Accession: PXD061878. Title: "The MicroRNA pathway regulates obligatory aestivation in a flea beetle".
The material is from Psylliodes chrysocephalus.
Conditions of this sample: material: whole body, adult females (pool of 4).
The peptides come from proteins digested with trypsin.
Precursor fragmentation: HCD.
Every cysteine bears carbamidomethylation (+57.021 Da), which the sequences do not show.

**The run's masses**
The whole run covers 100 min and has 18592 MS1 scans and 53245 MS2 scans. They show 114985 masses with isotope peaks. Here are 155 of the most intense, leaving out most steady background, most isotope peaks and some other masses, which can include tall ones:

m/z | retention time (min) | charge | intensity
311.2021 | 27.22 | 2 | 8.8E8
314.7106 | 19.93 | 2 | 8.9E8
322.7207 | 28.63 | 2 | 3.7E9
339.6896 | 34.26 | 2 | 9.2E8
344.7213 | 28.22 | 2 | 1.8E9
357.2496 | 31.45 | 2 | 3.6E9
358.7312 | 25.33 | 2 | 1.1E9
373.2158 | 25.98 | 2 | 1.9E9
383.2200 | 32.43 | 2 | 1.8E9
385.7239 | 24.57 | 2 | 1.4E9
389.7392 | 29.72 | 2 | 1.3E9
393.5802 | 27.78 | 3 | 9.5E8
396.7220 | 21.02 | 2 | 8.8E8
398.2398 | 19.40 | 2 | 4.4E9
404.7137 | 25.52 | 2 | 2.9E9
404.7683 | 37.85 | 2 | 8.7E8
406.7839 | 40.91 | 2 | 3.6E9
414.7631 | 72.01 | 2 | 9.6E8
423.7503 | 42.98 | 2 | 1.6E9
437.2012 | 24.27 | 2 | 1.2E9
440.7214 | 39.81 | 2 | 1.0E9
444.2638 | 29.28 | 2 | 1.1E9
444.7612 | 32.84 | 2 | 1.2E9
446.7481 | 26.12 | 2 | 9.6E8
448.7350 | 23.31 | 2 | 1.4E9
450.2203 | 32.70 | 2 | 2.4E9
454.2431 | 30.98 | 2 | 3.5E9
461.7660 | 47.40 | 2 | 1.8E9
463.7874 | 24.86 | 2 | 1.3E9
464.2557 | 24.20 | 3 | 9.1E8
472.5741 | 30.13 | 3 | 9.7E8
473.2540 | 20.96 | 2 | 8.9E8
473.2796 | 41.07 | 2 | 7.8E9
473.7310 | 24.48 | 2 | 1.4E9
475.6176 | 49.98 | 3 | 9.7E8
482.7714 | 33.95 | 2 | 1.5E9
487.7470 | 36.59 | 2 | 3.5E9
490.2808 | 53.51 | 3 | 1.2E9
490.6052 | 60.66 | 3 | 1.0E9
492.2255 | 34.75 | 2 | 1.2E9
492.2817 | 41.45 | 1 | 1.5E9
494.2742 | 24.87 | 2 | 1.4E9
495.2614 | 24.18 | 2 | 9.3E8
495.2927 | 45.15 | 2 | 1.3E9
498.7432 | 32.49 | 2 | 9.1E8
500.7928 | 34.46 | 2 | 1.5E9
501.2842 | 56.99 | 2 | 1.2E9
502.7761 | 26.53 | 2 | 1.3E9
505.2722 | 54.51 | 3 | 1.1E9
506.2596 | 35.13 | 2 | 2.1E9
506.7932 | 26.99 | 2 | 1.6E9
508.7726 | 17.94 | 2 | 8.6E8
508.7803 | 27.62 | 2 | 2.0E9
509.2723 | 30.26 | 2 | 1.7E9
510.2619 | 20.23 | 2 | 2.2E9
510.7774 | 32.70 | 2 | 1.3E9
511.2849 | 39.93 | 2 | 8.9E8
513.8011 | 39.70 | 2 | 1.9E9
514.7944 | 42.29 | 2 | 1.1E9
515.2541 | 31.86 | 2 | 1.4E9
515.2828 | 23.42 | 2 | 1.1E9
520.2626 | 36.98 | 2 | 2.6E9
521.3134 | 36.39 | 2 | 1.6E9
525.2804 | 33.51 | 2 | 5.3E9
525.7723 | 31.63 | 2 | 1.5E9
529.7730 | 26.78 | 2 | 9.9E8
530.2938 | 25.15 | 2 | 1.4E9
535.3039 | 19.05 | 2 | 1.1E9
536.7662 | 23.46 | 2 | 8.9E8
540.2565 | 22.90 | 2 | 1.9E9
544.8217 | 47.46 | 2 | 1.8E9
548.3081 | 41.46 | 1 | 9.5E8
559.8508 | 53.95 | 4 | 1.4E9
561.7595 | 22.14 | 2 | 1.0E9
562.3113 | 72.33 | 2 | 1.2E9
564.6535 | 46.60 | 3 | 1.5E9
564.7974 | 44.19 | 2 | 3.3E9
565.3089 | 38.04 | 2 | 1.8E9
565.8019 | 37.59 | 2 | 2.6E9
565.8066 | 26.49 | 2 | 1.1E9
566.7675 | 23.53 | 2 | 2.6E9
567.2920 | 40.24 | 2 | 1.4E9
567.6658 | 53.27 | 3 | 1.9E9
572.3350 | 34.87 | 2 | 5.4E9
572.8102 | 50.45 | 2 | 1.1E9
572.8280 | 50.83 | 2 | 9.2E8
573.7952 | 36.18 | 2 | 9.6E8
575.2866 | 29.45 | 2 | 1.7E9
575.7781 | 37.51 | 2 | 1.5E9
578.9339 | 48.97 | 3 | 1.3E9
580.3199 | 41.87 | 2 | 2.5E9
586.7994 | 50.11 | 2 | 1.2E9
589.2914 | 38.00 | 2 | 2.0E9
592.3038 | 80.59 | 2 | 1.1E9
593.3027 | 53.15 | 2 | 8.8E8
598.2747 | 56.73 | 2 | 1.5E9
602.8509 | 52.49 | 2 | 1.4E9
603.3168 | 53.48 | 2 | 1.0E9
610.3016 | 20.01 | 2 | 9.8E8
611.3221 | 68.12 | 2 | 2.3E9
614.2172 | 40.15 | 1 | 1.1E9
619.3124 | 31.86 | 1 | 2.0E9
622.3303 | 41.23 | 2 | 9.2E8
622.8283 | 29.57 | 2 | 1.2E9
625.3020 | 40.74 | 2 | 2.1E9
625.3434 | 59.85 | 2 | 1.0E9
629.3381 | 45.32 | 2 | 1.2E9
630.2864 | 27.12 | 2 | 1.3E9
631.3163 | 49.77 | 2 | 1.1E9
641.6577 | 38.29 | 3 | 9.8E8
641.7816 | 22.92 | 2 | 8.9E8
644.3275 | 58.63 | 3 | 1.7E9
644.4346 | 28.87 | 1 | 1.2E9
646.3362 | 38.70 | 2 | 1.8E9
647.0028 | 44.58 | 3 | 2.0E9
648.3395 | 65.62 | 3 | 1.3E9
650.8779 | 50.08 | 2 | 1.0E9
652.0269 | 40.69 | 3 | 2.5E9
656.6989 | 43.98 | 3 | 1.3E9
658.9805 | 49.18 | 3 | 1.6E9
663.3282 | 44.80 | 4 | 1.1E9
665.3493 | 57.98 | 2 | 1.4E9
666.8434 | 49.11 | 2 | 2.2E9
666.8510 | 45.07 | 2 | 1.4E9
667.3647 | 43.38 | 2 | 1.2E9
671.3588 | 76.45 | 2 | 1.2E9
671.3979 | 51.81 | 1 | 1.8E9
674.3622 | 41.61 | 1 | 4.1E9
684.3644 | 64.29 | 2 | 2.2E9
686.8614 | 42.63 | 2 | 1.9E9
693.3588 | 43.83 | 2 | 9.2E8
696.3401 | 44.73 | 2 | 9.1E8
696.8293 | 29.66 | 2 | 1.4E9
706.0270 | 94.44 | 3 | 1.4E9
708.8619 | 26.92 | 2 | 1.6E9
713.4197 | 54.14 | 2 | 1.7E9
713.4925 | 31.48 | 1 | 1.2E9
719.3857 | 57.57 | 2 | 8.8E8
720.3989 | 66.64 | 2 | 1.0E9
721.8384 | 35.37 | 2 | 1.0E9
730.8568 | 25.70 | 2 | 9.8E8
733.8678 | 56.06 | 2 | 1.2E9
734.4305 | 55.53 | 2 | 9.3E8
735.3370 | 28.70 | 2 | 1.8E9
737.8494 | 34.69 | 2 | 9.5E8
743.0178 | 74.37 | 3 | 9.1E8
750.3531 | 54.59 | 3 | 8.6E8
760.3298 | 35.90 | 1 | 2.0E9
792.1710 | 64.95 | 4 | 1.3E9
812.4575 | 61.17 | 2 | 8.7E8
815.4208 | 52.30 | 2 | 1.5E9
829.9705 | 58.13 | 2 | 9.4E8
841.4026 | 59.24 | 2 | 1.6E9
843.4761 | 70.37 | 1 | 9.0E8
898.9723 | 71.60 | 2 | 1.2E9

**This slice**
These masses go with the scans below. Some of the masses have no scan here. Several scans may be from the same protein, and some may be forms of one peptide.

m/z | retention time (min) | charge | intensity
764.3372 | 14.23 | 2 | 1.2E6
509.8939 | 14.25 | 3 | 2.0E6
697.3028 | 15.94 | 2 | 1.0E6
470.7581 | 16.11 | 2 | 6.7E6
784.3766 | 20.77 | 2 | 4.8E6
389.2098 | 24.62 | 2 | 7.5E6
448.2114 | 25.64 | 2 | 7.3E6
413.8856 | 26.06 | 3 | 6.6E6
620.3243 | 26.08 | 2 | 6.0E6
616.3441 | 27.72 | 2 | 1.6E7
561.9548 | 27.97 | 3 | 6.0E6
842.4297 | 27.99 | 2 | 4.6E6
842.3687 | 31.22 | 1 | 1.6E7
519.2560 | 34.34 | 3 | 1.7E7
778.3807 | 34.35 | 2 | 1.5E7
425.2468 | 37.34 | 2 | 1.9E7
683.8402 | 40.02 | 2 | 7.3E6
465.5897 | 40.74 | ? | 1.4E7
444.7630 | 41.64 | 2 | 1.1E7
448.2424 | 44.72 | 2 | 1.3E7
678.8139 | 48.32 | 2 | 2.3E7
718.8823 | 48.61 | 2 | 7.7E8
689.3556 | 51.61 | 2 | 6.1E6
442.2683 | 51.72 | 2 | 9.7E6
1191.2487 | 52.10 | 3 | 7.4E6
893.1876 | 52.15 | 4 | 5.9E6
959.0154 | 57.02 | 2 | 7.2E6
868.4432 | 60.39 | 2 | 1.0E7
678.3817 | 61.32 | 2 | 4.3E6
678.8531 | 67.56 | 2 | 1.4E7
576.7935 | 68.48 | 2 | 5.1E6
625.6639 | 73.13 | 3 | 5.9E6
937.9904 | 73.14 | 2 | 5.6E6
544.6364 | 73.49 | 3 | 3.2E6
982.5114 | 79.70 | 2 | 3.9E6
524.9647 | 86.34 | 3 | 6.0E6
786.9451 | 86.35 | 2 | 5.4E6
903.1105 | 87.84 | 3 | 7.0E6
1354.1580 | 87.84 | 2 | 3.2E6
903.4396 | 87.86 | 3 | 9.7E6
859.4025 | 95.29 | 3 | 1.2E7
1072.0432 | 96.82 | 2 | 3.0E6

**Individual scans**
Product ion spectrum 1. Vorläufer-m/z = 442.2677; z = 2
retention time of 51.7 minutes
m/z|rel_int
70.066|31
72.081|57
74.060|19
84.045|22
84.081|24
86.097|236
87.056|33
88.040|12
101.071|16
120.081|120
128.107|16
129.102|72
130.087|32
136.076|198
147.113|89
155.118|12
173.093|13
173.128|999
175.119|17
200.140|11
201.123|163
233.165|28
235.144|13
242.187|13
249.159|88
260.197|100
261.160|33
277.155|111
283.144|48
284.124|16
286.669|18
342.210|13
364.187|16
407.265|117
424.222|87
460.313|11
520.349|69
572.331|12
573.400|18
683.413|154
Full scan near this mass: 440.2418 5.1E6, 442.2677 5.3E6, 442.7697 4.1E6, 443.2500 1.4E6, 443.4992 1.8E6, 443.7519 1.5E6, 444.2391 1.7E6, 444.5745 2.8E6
Assignments: 84.081 immonium K-NH3, 86.097 immonium L/I, 120.081 immonium F, 129.102 y1-H2O, 130.087 y1-NH3, 136.076 immonium Y, 147.113 y1, 173.128 a2, 201.123 b2, 233.165 int IF-CO, 242.187 y2-H2O, 249.159 int LY-CO, 260.197 y2, 261.160 int IF, 277.155 int LY, 342.210 y5²⁺, 364.187 b3, 407.265 y3, 424.222 int YIF, 520.349 y4, 683.413 y5
Shortlist: {"SLYIFLK": "99%"}

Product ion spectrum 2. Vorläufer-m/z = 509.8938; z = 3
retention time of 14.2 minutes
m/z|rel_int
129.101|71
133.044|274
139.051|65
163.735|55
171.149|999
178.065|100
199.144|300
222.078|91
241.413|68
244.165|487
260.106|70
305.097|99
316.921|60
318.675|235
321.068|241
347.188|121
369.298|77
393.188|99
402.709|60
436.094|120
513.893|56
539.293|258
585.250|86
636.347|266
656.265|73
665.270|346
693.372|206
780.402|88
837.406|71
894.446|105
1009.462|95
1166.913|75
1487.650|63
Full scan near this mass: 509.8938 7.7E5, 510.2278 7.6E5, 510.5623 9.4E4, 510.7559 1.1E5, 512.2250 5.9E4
Assignments: 129.101 y1-H2O, 133.044 immonium C(cam), 171.149 a2, 199.144 b2, 244.165 y2, 260.106 int VC, 318.675 y6²⁺, 321.068 int CC, 347.188 y7²⁺, 393.188 int PTGH, 436.094 int CCD, 539.293 y5, 585.250 y12²⁺, 636.347 y6, 656.265 y13-H2O²⁺, 665.270 y13²⁺, 693.372 y7, 780.402 y8, 894.446 y10, 1009.462 y11
Shortlist: {"VVCCDGGSGPTGHPK": "99%"}

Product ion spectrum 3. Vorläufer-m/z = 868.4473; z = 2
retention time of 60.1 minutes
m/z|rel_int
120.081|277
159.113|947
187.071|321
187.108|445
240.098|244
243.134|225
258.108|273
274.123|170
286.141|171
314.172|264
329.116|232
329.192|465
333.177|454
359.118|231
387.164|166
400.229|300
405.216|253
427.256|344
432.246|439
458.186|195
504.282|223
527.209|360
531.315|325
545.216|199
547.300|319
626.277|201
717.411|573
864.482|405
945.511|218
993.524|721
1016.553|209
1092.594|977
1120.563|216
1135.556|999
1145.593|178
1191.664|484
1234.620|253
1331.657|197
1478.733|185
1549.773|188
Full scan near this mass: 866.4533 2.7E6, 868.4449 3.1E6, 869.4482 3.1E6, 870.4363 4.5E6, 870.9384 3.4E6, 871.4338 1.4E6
Assignments: 120.081 immonium F, 159.113 a2, 187.071 int GE, 187.108 b2, 286.141 int GEV, 333.177 y3, 359.118 int GDGE, 432.246 y4, 527.209 b6-H2O, 531.315 y5, 545.216 b6, 626.277 b7-H2O, 717.411 y7, 864.482 y8, 993.524 y9, 1092.594 y10, 1191.664 y11, 1549.773 y15
Shortlist: {"SVGDGEVVEFSVVVGEK": "90%"}

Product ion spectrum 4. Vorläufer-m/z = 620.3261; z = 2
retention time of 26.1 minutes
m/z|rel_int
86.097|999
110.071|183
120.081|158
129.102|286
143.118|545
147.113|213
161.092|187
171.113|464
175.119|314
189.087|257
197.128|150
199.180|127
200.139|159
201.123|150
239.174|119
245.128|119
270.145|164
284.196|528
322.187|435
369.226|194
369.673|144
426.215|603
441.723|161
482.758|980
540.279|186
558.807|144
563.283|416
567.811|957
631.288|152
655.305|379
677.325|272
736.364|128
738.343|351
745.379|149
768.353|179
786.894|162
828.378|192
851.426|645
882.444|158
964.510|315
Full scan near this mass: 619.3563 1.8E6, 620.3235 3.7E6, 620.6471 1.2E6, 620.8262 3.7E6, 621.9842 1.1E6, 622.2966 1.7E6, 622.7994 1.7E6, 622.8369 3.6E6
Assignments: 86.097 immonium L/I, 110.071 immonium H, 120.081 immonium F, 175.119 y1, 322.187 y2, 563.283 y9²⁺, 631.288 y5, 768.353 y6
Shortlist: {"IPFIHHGDFR selected as M+1": "99%"}

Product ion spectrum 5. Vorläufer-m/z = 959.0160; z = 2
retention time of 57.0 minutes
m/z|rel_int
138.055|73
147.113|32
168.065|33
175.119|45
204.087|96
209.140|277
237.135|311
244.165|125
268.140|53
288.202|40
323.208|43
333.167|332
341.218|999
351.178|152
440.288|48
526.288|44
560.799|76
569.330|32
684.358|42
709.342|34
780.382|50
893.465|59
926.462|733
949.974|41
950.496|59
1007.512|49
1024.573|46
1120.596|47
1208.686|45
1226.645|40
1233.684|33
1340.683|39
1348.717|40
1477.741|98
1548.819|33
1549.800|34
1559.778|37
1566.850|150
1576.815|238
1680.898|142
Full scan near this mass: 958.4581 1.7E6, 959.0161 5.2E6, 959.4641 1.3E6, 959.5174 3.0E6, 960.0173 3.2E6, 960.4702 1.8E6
Assignments: 147.113 y1, 209.140 a2, 237.135 b2, 244.165 y2, 323.208 y3-H2O, 333.167 b3-H2O, 341.218 y3, 351.178 b3, 440.288 y4, 560.799 b10²⁺, 569.330 y5, 684.358 y6, 709.342 b6, 780.382 b7, 893.465 b8, 950.496 precursor-NH3²⁺, 1007.512 b9, 1024.573 y9, 1120.596 b10, 1208.686 y11, 1233.684 b11, 1348.717 b12, 1477.741 b13, 1548.819 a14, 1559.778 b14-NH3, 1566.850 y14, 1576.815 b14, 1680.898 y15
Shortlist: {"HVNPNFAINLIDEVPPK": "99%"}

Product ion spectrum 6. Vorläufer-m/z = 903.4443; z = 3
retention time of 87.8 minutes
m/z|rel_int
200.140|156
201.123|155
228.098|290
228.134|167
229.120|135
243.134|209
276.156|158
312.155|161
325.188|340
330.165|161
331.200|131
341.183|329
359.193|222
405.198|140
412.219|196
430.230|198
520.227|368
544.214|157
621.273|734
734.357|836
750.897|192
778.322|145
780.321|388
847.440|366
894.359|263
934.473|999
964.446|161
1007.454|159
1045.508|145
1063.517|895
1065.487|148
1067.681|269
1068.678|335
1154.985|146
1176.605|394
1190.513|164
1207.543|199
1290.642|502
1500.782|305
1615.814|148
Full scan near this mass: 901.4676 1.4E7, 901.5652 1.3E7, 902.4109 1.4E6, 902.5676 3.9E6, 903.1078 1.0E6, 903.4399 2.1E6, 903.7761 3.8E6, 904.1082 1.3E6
Assignments: 200.140 int LN-CO, 201.123 int SL, 228.098 b3-H2O, 228.134 int LN, 243.134 int LE, 276.156 y2, 312.155 int LES-H2O, 325.188 int PLN, 330.165 int LES, 331.200 a4, 341.183 b4-H2O, 359.193 b4, 405.198 y3, 412.219 b5-H2O, 430.230 b5, 520.227 y4, 544.214 int NWQD, 621.273 y5, 734.357 y6, 750.897 y13²⁺, 847.440 y7, 934.473 y8, 964.446 b9, 1045.508 y9-H2O, 1063.517 y9, 1176.605 y10, 1190.513 b11-NH3, 1207.543 b11, 1290.642 y11, 1500.782 y13, 1615.814 y14
Shortlist: {"ASSLASFNWQDPLNLESLLTDEEK selected as M+1": "99%"}

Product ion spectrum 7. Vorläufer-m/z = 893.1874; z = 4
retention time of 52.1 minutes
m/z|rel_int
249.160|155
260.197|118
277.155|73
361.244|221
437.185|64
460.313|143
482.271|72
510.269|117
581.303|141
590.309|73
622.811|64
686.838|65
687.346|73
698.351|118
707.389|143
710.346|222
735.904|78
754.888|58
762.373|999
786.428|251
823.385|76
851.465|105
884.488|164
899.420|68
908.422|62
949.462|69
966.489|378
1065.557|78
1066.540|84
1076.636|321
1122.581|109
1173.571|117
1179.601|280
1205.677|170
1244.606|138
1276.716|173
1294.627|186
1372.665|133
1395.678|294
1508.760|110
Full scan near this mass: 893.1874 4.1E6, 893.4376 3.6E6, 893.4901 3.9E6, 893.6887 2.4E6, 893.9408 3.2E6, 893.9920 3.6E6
Assignments: 249.160 a2, 260.197 y2, 277.155 b2, 361.244 y3, 437.185 b3, 460.313 y4, 581.303 y11-H2O²⁺, 590.309 y11²⁺, 622.811 b11²⁺, 686.838 b12²⁺, 754.888 y14²⁺, 823.385 b15²⁺, 851.465 y7, 908.422 b17-H2O²⁺, 949.462 y8-NH3, 966.489 y8, 1065.557 y9, 1122.581 y10, 1173.571 b10, 1179.601 y11, 1244.606 b11, 1294.627 y12, 1372.665 b12, 1395.678 y13, 1508.760 y14
Shortlist: {"IYCVLAHSTQAQSEGSTVQITDGGVDNNYVTLK selected as M+1": "98%"}

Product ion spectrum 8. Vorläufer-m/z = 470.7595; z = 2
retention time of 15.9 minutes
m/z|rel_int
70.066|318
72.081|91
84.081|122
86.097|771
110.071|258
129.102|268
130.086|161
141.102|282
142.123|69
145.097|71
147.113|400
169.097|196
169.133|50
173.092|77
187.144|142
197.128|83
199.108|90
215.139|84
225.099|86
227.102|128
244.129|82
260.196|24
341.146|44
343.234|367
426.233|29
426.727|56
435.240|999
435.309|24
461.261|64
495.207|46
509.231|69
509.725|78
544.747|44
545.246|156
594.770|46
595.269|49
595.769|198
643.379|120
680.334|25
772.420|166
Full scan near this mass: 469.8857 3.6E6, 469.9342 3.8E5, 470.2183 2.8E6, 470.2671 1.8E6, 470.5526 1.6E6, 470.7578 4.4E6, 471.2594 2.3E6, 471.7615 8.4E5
Assignments: 70.066 immonium P, 72.081 immonium V, 84.081 immonium K-NH3, 129.102 y1-H2O, 130.086 y1-NH3, 141.102 a2, 147.113 y1, 169.097 b2, 169.133 int VP-CO, 197.128 int VP, 199.108 int PE-CO, 227.102 int PE, 341.146 int PEN, 343.234 y3, 426.233 y8-H2O²⁺, 426.727 y8-NH3²⁺, 435.240 y8²⁺, 643.379 y6, 772.420 y7
Shortlist: {"APENSVPVK": "99%"}

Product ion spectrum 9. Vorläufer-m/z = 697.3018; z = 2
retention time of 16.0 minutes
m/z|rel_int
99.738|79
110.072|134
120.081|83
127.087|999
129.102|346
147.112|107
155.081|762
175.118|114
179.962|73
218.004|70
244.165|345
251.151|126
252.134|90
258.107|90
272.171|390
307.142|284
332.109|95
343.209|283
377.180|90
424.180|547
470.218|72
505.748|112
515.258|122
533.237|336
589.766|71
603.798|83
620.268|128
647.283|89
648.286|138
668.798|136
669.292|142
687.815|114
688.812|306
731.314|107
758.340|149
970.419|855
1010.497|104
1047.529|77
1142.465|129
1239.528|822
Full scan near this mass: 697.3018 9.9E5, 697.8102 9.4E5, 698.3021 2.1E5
Assignments: 127.087 a2, 155.081 b2, 175.118 y1, 252.134 b3, 272.171 y2, 343.209 y3, 424.180 b5, 515.258 y5, 620.268 y12²⁺, 668.798 y13²⁺, 758.340 y7, 970.419 y9, 1142.465 y11, 1239.528 y12
Shortlist: {"GPPGDPDQN(+0.98)GDAPR": "90%", "GPPGDPDQ(+0.98)NGDAPR": "5%"}
Too few site-determining ions to place the modification firmly.

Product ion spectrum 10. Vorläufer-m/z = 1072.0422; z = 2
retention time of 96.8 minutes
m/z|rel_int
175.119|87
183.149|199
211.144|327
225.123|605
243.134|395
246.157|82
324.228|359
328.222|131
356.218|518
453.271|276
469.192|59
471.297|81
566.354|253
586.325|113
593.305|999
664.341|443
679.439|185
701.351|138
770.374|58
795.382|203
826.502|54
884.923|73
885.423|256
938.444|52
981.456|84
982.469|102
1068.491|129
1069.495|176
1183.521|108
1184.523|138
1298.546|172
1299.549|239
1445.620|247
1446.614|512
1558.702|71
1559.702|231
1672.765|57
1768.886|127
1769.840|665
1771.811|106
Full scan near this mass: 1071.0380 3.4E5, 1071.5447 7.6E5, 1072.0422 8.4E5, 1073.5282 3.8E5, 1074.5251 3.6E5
Assignments: -
Shortlist: unassigned

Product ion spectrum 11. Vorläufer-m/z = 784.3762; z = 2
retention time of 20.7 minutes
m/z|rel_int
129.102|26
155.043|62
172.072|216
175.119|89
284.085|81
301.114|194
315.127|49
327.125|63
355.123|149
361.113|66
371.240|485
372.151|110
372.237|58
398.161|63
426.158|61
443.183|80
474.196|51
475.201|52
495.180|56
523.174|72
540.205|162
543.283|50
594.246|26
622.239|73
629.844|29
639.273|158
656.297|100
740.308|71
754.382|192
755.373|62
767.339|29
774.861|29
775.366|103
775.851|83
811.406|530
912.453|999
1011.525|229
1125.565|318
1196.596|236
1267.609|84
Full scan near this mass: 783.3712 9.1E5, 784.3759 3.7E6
Assignments: 155.043 b2-NH3, 172.072 b2, 175.119 y1, 284.085 b3-NH3, 301.114 b3, 315.127 int NEA, 355.123 b4-NH3, 371.240 y3, 372.151 b4, 426.158 b5-NH3, 443.183 b5, 540.205 b6-NH3, 543.283 y5, 639.273 b7-NH3, 656.297 b7, 754.382 y7, 775.366 precursor-H2O²⁺, 811.406 y8, 912.453 y9, 1011.525 y10, 1125.565 y11, 1196.596 y12
Shortlist: {"GNEAANVTGPNGDPVR": "99%"}

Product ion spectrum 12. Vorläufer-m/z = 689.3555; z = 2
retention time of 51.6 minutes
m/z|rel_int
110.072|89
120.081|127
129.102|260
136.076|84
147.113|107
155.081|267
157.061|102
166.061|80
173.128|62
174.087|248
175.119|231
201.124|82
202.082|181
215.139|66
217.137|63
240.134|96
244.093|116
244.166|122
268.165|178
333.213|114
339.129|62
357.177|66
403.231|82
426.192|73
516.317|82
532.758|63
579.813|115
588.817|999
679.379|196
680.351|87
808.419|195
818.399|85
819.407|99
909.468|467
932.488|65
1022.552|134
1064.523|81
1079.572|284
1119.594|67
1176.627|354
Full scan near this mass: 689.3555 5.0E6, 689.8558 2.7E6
Assignments: 136.076 immonium Y, 155.081 int PG, 174.087 a2, 175.119 y1, 202.082 b2, 215.139 int LT, 268.165 int PGL, 339.129 b4-NH3, 403.231 y3, 516.317 y4, 579.813 y10-H2O²⁺, 588.817 y10²⁺, 679.379 y5, 680.351 precursor-H2O²⁺, 808.419 y6, 909.468 y7, 1022.552 y8, 1079.572 y9, 1176.627 y10
Shortlist: {"NSPGLTEYLLDR": "99%"}

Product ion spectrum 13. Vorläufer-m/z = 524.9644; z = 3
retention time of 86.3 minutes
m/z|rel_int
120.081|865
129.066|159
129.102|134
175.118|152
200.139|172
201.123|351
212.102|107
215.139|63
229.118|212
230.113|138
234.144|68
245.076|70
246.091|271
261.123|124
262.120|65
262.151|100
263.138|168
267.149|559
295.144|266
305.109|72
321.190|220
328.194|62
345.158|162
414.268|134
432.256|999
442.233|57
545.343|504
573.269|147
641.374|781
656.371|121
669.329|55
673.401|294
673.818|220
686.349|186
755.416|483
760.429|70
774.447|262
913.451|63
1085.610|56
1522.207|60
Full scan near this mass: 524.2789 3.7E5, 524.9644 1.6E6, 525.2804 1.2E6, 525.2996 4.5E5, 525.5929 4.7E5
Assignments: 175.118 y1, 246.091 b2, 262.151 y2, 328.194 y6-H2O²⁺, 345.158 b3, 432.256 y4, 545.343 y5, 573.269 b5, 656.371 y6-NH3, 669.329 b6-NH3, 673.401 y6, 686.349 b6, 774.447 y7
Shortlist: {"MNVVELLTQLGLSR": "99%"}

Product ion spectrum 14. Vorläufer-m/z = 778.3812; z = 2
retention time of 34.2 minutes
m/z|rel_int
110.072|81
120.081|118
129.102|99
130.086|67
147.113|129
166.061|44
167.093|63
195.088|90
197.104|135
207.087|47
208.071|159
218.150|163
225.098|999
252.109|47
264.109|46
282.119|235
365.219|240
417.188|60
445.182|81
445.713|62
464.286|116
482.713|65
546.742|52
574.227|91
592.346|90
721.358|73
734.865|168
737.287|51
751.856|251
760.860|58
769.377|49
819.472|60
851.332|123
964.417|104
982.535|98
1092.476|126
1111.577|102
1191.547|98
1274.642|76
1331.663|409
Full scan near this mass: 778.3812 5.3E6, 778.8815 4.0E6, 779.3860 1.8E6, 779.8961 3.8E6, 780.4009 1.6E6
Assignments: 110.072 immonium H, 120.081 immonium F, 129.102 y1-H2O, 130.086 y1-NH3, 147.113 y1, 167.093 int HG-CO, 195.088 int HG, 197.104 a2, 207.087 b2-H2O, 218.150 y2, 225.098 b2, 264.109 b3-H2O, 282.119 b3, 365.219 y3, 417.188 a4, 445.182 b4, 464.286 y4, 482.713 b8²⁺, 546.742 b9²⁺, 574.227 b5, 592.346 y5, 734.865 y12²⁺, 737.287 b6, 769.377 precursor-H2O²⁺, 819.472 y7, 851.332 b7, 964.417 b8, 982.535 y8, 1092.476 b9, 1111.577 y9, 1191.547 b10, 1274.642 y10, 1331.663 y11
Shortlist: {"SHGYEYNIQVFAK": "99%"}

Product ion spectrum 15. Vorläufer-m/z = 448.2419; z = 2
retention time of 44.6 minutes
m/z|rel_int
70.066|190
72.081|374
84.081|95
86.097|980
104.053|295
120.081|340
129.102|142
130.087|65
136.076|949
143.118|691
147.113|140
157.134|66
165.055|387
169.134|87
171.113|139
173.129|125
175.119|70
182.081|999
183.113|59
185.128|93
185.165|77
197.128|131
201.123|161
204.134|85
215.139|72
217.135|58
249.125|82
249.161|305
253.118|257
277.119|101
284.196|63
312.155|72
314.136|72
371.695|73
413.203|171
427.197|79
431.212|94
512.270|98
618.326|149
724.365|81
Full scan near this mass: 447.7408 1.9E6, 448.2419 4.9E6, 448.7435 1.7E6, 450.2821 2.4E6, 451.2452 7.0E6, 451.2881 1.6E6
Assignments: -
Shortlist: no peptide assigned

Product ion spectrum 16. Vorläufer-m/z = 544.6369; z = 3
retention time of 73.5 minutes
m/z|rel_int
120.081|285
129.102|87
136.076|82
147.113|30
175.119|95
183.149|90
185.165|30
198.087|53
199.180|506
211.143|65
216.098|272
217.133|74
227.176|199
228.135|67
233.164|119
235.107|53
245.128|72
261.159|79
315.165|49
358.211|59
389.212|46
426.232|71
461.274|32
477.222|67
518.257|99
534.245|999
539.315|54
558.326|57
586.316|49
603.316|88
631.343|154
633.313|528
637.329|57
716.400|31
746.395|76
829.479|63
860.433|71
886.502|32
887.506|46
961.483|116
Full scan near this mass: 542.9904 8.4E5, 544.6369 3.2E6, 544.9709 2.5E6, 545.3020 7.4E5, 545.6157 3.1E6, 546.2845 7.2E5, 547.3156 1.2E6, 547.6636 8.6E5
Assignments: 120.081 immonium F, 175.119 y1, 183.149 int PI-CO, 198.087 int TN-H2O, 199.180 a2, 211.143 int PI, 216.098 int TN, 227.176 b2, 228.135 int NL, 233.164 int IF-CO, 235.107 int FS, 261.159 int IF, 426.232 int PITN, 461.274 b4, 477.222 y4, 534.245 y5, 539.315 int PITNL, 558.326 b5, 586.316 y11²⁺, 633.313 y6, 746.395 y7, 860.433 y8, 886.502 b8, 961.483 y9
Shortlist: {"LIFSPITNLVGGNMR": "99%"}

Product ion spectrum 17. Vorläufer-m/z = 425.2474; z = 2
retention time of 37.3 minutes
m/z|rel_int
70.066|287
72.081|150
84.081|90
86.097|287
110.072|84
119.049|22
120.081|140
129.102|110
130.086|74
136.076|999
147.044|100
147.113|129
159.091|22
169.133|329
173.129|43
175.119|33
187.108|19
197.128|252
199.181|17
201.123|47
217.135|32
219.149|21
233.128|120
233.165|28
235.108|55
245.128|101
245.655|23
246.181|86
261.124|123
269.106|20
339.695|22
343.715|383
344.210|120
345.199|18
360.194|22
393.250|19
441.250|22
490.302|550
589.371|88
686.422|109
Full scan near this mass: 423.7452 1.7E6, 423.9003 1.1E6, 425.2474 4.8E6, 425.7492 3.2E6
Assignments: 70.066 immonium P, 72.081 immonium V, 84.081 immonium K-NH3, 120.081 immonium F, 129.102 y1-H2O, 130.086 y1-NH3, 136.076 immonium Y, 147.113 y1, 169.133 int PV-CO, 197.128 int PV, 217.135 int PF-CO, 233.128 a2, 245.128 int PF, 245.655 y4²⁺, 246.181 y2, 261.124 b2, 343.715 y6²⁺, 360.194 b3, 393.250 y3, 441.250 int PVPF, 490.302 y4, 589.371 y5, 686.422 y6
Shortlist: {"YPVPFVK": "99%"}

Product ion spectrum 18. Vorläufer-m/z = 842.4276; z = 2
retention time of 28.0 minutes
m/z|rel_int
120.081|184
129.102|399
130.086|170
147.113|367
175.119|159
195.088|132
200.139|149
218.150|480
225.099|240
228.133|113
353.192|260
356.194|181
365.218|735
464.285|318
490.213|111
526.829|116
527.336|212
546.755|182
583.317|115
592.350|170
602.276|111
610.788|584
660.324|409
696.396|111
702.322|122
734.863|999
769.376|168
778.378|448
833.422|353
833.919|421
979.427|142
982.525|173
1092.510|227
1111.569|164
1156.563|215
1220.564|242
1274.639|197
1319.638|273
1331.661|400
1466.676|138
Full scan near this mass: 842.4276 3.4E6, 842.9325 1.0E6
Relative to scan 14, this peptide measures about 128.09 Da heavier. Shared peaks include that scan's y3, y4, y5, y8, y9, y10, y11 and y12²⁺. Shifted by that mass, divided by the ion's charge: scan 14's b2 to 353.192 (b3 here), b5 to 702.322 (b6 here), b7 to 979.427 (b8 here), b8 to 1092.510 (b9 here), b8²⁺ to 546.755 (b9²⁺ here).
Assignments: 120.081 immonium F, 129.102 y1-H2O, 130.086 y1-NH3, 147.113 y1, 195.088 int HG, 200.139 y2-H2O, 218.150 y2, 225.099 int SH, 228.133 int NI, 353.192 b3, 356.194 int NIQ, 365.218 y3, 464.285 y4, 490.213 b8²⁺, 546.755 b9²⁺, 592.350 y5, 602.276 b10-NH3²⁺, 610.788 b10²⁺, 660.324 b11²⁺, 702.322 b6, 734.863 y12²⁺, 769.376 b13²⁺, 778.378 y13²⁺, 833.422 precursor-H2O²⁺, 833.919 precursor-NH3²⁺, 979.427 b8, 982.525 y8, 1092.510 b9, 1111.569 y9, 1220.564 b10, 1274.639 y10, 1319.638 b11, 1331.661 y11
Shortlist: {"KSHGYEYNIQVFAK": "99%"}

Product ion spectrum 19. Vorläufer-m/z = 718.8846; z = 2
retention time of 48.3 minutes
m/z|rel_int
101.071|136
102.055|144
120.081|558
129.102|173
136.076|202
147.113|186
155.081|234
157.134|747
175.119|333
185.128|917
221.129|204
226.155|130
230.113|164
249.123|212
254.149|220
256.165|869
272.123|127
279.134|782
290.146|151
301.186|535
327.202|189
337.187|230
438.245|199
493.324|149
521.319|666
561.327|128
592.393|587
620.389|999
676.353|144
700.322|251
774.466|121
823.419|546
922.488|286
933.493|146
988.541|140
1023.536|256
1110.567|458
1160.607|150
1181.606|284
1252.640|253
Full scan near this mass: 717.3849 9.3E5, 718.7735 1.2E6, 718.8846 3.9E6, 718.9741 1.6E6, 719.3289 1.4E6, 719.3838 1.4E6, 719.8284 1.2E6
Assignments: 102.055 immonium E, 120.081 immonium F, 129.102 y1-H2O, 147.113 y1, 157.134 a2, 185.128 b2, 230.113 int AAS, 256.165 b3, 327.202 b4, 561.327 y5, 676.353 y6, 823.419 y7, 922.488 y8, 1023.536 y9, 1110.567 y10, 1181.606 y11, 1252.640 y12
Shortlist: {"ALAASTVFDEATIK": "99%"}

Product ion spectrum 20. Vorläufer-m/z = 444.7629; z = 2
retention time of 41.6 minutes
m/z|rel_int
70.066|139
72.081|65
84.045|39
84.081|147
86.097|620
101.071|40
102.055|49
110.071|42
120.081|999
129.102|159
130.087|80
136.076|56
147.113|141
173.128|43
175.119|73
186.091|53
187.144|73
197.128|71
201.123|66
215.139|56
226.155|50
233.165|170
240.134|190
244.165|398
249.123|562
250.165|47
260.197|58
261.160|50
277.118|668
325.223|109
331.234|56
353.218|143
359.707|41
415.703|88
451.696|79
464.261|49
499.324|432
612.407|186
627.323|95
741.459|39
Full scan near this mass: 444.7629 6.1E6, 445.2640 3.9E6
Assignments: 70.066 immonium P, 84.045 immonium E-H2O, 84.081 immonium K-NH3, 86.097 immonium L/I, 102.055 immonium E, 120.081 immonium F, 129.102 y1-H2O, 130.087 y1-NH3, 147.113 y1, 240.134 int PAA, 249.123 a2, 250.165 y5²⁺, 260.197 y2, 277.118 b2, 331.234 y3, 353.218 int IPAA, 499.324 y5, 612.407 y6
Shortlist: {"FEIPAAIK": "99%"}

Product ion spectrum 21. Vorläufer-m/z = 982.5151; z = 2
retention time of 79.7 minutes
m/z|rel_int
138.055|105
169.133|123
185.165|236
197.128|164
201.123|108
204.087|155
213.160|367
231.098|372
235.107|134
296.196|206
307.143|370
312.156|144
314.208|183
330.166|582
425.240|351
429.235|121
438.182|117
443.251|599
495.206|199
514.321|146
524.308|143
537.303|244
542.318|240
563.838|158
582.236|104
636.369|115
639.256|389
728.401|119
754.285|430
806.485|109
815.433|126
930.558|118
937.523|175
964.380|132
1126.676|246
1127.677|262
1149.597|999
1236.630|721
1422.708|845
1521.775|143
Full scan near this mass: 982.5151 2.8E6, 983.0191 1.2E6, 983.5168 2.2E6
Assignments: 185.165 a2, 201.123 int VT, 213.160 b2, 231.098 int TE, 296.196 b3-H2O, 312.156 int VTE-H2O, 314.208 b3, 330.166 int VTE, 425.240 b4-H2O, 429.235 int VTEV, 443.251 b4, 514.321 a5, 524.308 b5-H2O, 537.303 y5, 542.318 b5, 636.369 y6, 728.401 b6, 806.485 y8, 815.433 b7, 937.523 y9, 1149.597 y11, 1236.630 y12, 1422.708 y13, 1521.775 y14
Shortlist: {"LVTEVWSPDMGLVTAAFK": "99%"}

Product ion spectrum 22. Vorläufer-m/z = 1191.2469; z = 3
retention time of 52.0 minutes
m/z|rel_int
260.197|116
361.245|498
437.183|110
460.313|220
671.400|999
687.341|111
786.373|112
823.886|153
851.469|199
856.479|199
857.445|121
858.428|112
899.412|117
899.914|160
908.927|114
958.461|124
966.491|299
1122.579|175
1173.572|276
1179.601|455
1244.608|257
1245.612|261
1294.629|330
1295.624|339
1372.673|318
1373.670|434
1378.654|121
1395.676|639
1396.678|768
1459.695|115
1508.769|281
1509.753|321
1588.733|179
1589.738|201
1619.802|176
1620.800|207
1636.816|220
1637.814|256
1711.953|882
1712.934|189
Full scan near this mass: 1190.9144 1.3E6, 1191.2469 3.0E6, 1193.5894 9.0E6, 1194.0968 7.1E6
Assignments: 260.197 y2, 361.245 y3, 437.183 b3, 460.313 y4, 851.469 y7, 966.491 y8, 1122.579 y10, 1173.572 b10, 1179.601 y11, 1244.608 b11, 1245.612 b11 isotope, 1294.629 y12, 1295.624 y12 isotope, 1372.673 b12, 1373.670 b12 isotope, 1378.654 y13-NH3, 1395.676 y13, 1396.678 y13 isotope, 1459.695 b13, 1508.769 y14, 1588.733 b14, 1589.738 b14 isotope, 1619.802 y15-NH3, 1620.800 y15-NH3 isotope, 1636.816 y15, 1637.814 y15 isotope
Shortlist: {"IYCVLAHSTQAQSEGSTVQITDGGVDNNYVTLK selected as M+3": "98%"}

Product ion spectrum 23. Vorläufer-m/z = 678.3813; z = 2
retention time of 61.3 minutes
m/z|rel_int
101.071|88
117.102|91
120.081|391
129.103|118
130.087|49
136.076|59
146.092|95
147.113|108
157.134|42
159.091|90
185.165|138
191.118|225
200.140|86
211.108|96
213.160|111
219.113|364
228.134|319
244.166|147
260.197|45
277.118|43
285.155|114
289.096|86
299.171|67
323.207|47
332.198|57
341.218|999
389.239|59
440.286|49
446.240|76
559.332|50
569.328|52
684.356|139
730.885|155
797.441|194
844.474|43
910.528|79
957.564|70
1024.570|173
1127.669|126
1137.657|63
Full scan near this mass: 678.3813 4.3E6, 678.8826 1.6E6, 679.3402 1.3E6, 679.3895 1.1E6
Compared with scan 5, the neutral mass is about 561.27 Da lighter. Recurring here: scan 5's y1, y2, y3, y4, y5, y6 and y9. Shifted by that mass: scan 5's b7 to 219.113 (b2 here), b8 to 332.198 (b3 here), b9 to 446.240 (b4 here).
Assignments: 120.081 immonium F, 129.103 y1-H2O, 130.087 y1-NH3, 147.113 y1, 191.118 a2, 200.140 int IN-CO, 219.113 b2, 228.134 int IN, 244.166 y2, 299.171 int AIN, 323.207 y3-H2O, 332.198 b3, 341.218 y3, 440.286 y4, 446.240 b4, 569.328 y5, 684.356 y6, 797.441 y7, 910.528 y8, 1024.570 y9, 1137.657 y10
Shortlist: {"FAINLIDEVPPK": "99%"}

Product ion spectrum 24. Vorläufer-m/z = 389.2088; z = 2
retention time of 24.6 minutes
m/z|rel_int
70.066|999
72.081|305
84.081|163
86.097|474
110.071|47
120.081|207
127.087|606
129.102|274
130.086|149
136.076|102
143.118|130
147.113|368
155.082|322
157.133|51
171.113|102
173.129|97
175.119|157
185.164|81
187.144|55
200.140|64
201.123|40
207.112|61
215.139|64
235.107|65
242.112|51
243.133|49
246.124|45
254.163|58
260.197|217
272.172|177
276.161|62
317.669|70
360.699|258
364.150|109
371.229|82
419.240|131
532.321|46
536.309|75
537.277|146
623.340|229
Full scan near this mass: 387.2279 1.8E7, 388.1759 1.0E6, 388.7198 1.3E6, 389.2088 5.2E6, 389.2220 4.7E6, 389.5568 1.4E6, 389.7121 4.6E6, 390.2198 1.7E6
Assignments: 70.066 immonium P, 84.081 immonium K-NH3, 86.097 immonium L/I, 120.081 immonium F, 127.087 a2, 129.102 y1-H2O, 130.086 y1-NH3, 147.113 y1, 155.082 b2, 207.112 int SF-CO, 215.139 int EI-CO, 235.107 int SF, 242.112 b3, 243.133 int EI, 260.197 y2, 360.699 y6²⁺, 364.150 int SFE, 371.229 y3-H2O, 536.309 y4, 623.340 y5
Shortlist: {"GPSFEIK": "75%"}

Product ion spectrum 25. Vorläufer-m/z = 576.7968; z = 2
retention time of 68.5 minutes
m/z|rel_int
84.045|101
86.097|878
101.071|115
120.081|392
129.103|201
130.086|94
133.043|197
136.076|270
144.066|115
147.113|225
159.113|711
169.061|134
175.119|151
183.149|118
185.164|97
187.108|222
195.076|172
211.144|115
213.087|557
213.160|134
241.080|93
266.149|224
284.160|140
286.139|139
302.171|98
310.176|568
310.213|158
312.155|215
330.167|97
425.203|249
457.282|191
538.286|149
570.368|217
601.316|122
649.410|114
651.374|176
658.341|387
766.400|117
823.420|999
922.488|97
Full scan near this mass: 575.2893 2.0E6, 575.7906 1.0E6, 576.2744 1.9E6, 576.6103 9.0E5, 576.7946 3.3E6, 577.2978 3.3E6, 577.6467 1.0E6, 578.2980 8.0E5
Assignments: 86.097 immonium L/I, 129.103 y1-H2O, 130.086 y1-NH3, 136.076 immonium Y, 144.066 b1, 147.113 y1, 159.113 int SV-CO, 187.108 int SV, 213.087 b2-H2O, 286.139 int GDI, 302.171 a3, 310.176 y2, 312.155 b3-H2O, 330.167 b3, 425.203 y3, 538.286 y4, 651.374 y5, 766.400 y6, 823.420 y7, 922.488 y8
Shortlist: {"(+42.01)-TSVGDILDYK": "90%"}

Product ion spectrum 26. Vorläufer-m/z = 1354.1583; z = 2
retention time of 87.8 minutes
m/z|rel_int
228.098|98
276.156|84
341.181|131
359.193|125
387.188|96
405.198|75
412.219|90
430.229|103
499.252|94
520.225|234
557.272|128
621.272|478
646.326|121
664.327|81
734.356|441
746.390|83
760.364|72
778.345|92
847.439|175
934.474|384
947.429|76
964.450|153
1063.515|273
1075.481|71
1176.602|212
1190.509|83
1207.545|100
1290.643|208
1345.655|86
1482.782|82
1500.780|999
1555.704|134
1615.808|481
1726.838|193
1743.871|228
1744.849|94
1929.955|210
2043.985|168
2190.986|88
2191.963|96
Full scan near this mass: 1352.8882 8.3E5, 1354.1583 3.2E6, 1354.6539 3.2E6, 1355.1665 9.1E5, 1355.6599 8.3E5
Assignments: 228.098 b3-H2O, 276.156 y2, 341.181 b4-H2O, 359.193 b4, 387.188 y3-H2O, 405.198 y3, 412.219 b5-H2O, 430.229 b5, 499.252 b6-H2O, 520.225 y4, 621.272 y5, 646.326 b7-H2O, 664.327 b7, 734.356 y6, 760.364 b8-H2O, 847.439 y7, 934.474 y8, 947.429 b9-NH3, 964.450 b9, 1063.515 y9, 1075.481 b10-NH3, 1176.602 y10, 1190.509 b11-NH3, 1207.545 b11, 1290.643 y11, 1345.655 precursor-NH3²⁺, 1500.780 y13, 1615.808 y14, 1726.838 y15-NH3, 1743.871 y15, 1929.955 y16, 2043.985 y17
Shortlist: {"ASSLASFNWQDPLNLESLLTDEEK": "99%"}

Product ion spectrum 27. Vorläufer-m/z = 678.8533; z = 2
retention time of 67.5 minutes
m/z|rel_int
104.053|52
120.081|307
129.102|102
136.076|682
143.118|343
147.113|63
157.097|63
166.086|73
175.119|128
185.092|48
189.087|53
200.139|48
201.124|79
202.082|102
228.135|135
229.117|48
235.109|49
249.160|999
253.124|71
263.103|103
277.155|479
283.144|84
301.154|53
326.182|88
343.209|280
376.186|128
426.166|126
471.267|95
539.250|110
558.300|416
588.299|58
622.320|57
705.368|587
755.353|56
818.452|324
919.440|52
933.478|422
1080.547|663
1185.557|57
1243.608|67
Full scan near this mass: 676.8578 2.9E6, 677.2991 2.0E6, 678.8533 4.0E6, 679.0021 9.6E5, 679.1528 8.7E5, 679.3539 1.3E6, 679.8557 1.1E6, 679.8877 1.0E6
Assignments: 120.081 immonium F, 136.076 immonium Y, 175.119 y1, 201.124 int DL-CO, 229.117 int DL, 235.109 int FS, 249.160 a2, 263.103 int FD, 277.155 b2, 326.182 y3-NH3, 343.209 y3, 376.186 int FDL, 426.166 int YFD, 471.267 y4, 539.250 b4, 558.300 y5, 705.368 y6, 818.452 y7, 933.478 y8, 1080.547 y9, 1243.608 y10
Shortlist: {"LYFDLFSQPAR": "99%"}

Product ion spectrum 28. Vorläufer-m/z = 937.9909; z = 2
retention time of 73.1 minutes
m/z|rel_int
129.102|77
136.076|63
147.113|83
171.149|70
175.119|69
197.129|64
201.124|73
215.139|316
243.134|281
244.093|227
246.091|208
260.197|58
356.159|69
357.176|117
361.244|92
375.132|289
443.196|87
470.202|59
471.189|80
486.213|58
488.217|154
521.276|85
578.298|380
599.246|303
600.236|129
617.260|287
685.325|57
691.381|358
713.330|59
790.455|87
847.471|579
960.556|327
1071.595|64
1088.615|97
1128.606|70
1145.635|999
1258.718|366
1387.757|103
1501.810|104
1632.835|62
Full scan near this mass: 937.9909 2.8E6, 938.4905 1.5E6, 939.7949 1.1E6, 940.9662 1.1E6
Assignments: 129.102 y1-H2O, 147.113 y1, 215.139 a2, 243.134 b2, 244.093 int NE, 246.091 int MN, 260.197 y2, 357.176 int NEI, 361.244 y3, 375.132 int MNE, 470.202 b4-H2O, 471.189 b4-NH3, 488.217 b4, 521.276 y4, 578.298 y5, 599.246 b5-H2O, 600.236 b5-NH3, 617.260 b5, 691.381 y6, 790.455 y7, 847.471 y8, 960.556 y9, 1071.595 y10-NH3, 1088.615 y10, 1128.606 y11-NH3, 1145.635 y11, 1258.718 y12, 1387.757 y13, 1501.810 y14, 1632.835 y15
Shortlist: {"EIMNEIGQLGVLGCTLK": "99%"}

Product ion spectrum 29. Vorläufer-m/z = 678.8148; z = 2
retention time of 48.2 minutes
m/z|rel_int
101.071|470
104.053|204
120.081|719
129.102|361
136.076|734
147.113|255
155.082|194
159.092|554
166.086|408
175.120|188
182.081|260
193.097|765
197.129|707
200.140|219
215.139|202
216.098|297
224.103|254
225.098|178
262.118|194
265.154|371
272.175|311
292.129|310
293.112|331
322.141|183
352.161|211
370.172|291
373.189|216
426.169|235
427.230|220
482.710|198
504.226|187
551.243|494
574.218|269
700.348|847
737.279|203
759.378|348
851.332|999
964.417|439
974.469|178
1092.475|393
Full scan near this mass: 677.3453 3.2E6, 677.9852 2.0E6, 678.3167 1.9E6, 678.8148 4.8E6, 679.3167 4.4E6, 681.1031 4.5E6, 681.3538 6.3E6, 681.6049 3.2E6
Relative to scan 14, this peptide measures about 199.13 Da lighter. Shared peaks include scan 14's b2, b7, b8, b8²⁺ and b9. Moved by the same mass: that scan's y3 to 166.086 (y1 here), y4 to 265.154 (y2 here).
Assignments: 101.071 immonium Q, 120.081 immonium F, 136.076 immonium Y, 166.086 y1, 225.098 b2, 265.154 y2, 426.169 b7²⁺, 482.710 b8²⁺, 851.332 b7, 964.417 b8, 1092.475 b9
Shortlist: {"SHGYEYNIQVF": "99%"}

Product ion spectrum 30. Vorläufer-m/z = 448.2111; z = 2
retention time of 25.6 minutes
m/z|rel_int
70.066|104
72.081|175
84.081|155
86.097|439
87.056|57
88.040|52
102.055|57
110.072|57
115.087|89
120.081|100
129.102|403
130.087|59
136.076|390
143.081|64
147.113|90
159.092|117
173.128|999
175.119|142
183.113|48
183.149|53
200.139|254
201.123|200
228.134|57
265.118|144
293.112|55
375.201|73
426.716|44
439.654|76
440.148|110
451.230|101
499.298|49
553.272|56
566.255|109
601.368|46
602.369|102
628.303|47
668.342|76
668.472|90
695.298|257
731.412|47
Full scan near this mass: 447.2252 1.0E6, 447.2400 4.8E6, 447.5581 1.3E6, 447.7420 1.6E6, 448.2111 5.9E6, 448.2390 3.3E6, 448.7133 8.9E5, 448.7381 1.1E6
Assignments: 86.097 immonium L/I, 88.040 immonium D, 102.055 immonium E, 120.081 immonium F, 173.128 a2, 175.119 y1, 183.113 b2-H2O, 201.123 b2, 451.230 y3, 566.255 y4, 695.298 y5
Shortlist: {"SLEDFER": "95%"}

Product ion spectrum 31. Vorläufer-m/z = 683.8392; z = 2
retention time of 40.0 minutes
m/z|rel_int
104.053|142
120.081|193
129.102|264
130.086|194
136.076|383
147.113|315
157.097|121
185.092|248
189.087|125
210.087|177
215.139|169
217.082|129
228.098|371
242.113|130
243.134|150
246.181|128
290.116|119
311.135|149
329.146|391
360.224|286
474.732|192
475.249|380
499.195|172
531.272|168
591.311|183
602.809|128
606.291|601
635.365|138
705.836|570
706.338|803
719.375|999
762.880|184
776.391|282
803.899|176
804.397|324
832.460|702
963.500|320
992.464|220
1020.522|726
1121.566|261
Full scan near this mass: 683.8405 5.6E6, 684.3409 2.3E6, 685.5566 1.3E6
Assignments: 104.053 immonium M, 129.102 y1-H2O, 130.086 y1-NH3, 147.113 y1, 189.087 int ST, 228.098 b3-H2O, 246.181 y2, 290.116 int TGM, 329.146 b4-H2O, 360.224 y3, 475.249 y4, 602.809 y11-H2O²⁺, 606.291 y5, 719.375 y6, 832.460 y7, 963.500 y8, 1020.522 y9, 1121.566 y10
Shortlist: {"GSTTGMILMDNVK": "99%"}

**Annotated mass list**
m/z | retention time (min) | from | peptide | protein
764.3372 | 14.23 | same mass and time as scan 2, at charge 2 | VVCCDGGSGPTGHPK | Zinc finger CHCC-type domain-containing protein (A0A9P0D2Z2)
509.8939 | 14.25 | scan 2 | VVCCDGGSGPTGHPK | Zinc finger CHCC-type domain-containing protein (A0A9P0D2Z2)
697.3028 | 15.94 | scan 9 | GPPGDPDQN(+0.98)GDAPR (site uncertain) | Cold-shock domain-containing protein (A0A9P0CRX9)
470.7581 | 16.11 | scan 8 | APENSVPVK | Cold-shock domain-containing protein (A0A9P0CRX9)
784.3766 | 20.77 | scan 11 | GNEAANVTGPNGDPVR | Cold-shock domain-containing protein (A0A9P0CRX9)
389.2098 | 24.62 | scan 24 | GPSFEIK (uncertain) | Salivary secreted peptide (A0A9P0GA05), if the peptide is right
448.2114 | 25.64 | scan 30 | SLEDFER | glutathione transferase (A0A9P0GAZ6)
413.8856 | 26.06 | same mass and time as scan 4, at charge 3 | IPFIHHGDFR selected as M+1 | glutathione transferase (A0A9P0GAZ6)
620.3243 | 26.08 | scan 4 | IPFIHHGDFR selected as M+1 | glutathione transferase (A0A9P0GAZ6)
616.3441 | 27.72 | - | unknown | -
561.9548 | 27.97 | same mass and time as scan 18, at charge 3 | KSHGYEYNIQVFAK | Salivary secreted peptide (A0A9P0GA05)
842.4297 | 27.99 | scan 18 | KSHGYEYNIQVFAK | Salivary secreted peptide (A0A9P0GA05)
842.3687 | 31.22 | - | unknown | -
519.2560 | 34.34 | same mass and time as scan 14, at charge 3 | SHGYEYNIQVFAK | Salivary secreted peptide (A0A9P0GA05)
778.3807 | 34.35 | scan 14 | SHGYEYNIQVFAK | Salivary secreted peptide (A0A9P0GA05)
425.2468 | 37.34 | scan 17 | YPVPFVK | Salivary secreted peptide (A0A9P0GA05)
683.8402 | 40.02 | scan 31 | GSTTGMILMDNVK | glutaryl-CoA dehydrogenase (ETF) (A0A9P0D6V2)
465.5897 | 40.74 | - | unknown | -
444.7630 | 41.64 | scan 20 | FEIPAAIK | long-chain-fatty-acid--CoA ligase (A0A9P0CQP0)
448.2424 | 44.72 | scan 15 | unknown | -
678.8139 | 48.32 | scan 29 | SHGYEYNIQVF | Salivary secreted peptide (A0A9P0GA05)
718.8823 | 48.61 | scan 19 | ALAASTVFDEATIK | 26S proteasome non-ATPase regulatory subunit 5 (A0A9P0GAH8)
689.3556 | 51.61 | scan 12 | NSPGLTEYLLDR | 26S proteasome non-ATPase regulatory subunit 5 (A0A9P0GAH8)
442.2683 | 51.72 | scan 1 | SLYIFLK | glutathione transferase (A0A9P0GAZ6)
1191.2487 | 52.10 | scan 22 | IYCVLAHSTQAQSEGSTVQITDGGVDNNYVTLK selected as M+3 | a variant or close relative of Salivary secreted peptide (A0A9P0GA05)
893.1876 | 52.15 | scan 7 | IYCVLAHSTQAQSEGSTVQITDGGVDNNYVTLK selected as M+1 | a variant or close relative of Salivary secreted peptide (A0A9P0GA05)
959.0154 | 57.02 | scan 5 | HVNPNFAINLIDEVPPK | Zinc finger CHCC-type domain-containing protein (A0A9P0D2Z2)
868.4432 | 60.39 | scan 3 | SVGDGEVVEFSVVVGEK | Cold-shock domain-containing protein (A0A9P0CRX9)
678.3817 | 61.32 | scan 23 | FAINLIDEVPPK | Zinc finger CHCC-type domain-containing protein (A0A9P0D2Z2)
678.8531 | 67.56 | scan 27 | LYFDLFSQPAR | glutathione transferase (A0A9P0GAZ6)
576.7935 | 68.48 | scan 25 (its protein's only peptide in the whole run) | (+42.01)-TSVGDILDYK | J domain-containing protein (A0A9P0CF56) (rests on one peptide)
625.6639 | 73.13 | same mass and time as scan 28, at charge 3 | EIMNEIGQLGVLGCTLK | glutaryl-CoA dehydrogenase (ETF) (A0A9P0D6V2)
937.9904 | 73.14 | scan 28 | EIMNEIGQLGVLGCTLK | glutaryl-CoA dehydrogenase (ETF) (A0A9P0D6V2)
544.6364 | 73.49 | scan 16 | LIFSPITNLVGGNMR | long-chain-fatty-acid--CoA ligase (A0A9P0CQP0)
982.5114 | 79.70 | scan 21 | LVTEVWSPDMGLVTAAFK | long-chain-fatty-acid--CoA ligase (A0A9P0CQP0)
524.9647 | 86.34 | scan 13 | MNVVELLTQLGLSR | 26S proteasome non-ATPase regulatory subunit 5 (A0A9P0GAH8)
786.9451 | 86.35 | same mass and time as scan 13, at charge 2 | MNVVELLTQLGLSR | 26S proteasome non-ATPase regulatory subunit 5 (A0A9P0GAH8)
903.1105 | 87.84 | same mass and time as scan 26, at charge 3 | ASSLASFNWQDPLNLESLLTDEEK | glutaryl-CoA dehydrogenase (ETF) (A0A9P0D6V2)
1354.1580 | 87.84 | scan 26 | ASSLASFNWQDPLNLESLLTDEEK | glutaryl-CoA dehydrogenase (ETF) (A0A9P0D6V2)
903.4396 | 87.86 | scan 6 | ASSLASFNWQDPLNLESLLTDEEK selected as M+1 | glutaryl-CoA dehydrogenase (ETF) (A0A9P0D6V2)
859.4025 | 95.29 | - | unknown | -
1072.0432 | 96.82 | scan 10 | unknown | -

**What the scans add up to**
- Scans 1, 4, 27 and 30: 4 peptides of glutathione transferase (PSYICH_LOCUS5265, A0A9P0GAZ6). These scans cover residues 5-22, 55-64 and 144-150 of its 229 residues.
- Scans 2, 5 and 23: 3 peptides of Zinc finger CHCC-type domain-containing protein (PSYICH_LOCUS13291, A0A9P0D2Z2). These scans cover residues 95-111 and 117-131 of its 158 residues.
- Scans 3, 8, 9 and 11: 4 peptides of Cold-shock domain-containing protein (PSYICH_LOCUS6007, A0A9P0CRX9). These scans cover residues 71-103, 194-207 and 282-290 of its 306 residues.
- Scans 6, 26, 28 and 31: 3 peptides of glutaryl-CoA dehydrogenase (ETF) (PSYICH_LOCUS12189, A0A9P0D6V2). These scans cover residues 31-54, 84-100 and 249-261 of its 425 residues.
- Scans 7, 14, 17, 18, 22 and 29: 5 peptides of Salivary secreted peptide (PSYICH_LOCUS6172, A0A9P0GA05) or of its close relatives. Scan 24 may belong here too.
- Scans 12, 13 and 19: 3 peptides of 26S proteasome non-ATPase regulatory subunit 5 (PSYICH_LOCUS7374, A0A9P0GAH8). These scans cover residues 239-252, 444-455 and 473-486 of its 511 residues.
- Scans 16, 20 and 21: 3 peptides of long-chain-fatty-acid--CoA ligase (PSYICH_LOCUS6098, A0A9P0CQP0). These scans cover residues 431-445 and 673-698 of its 718 residues.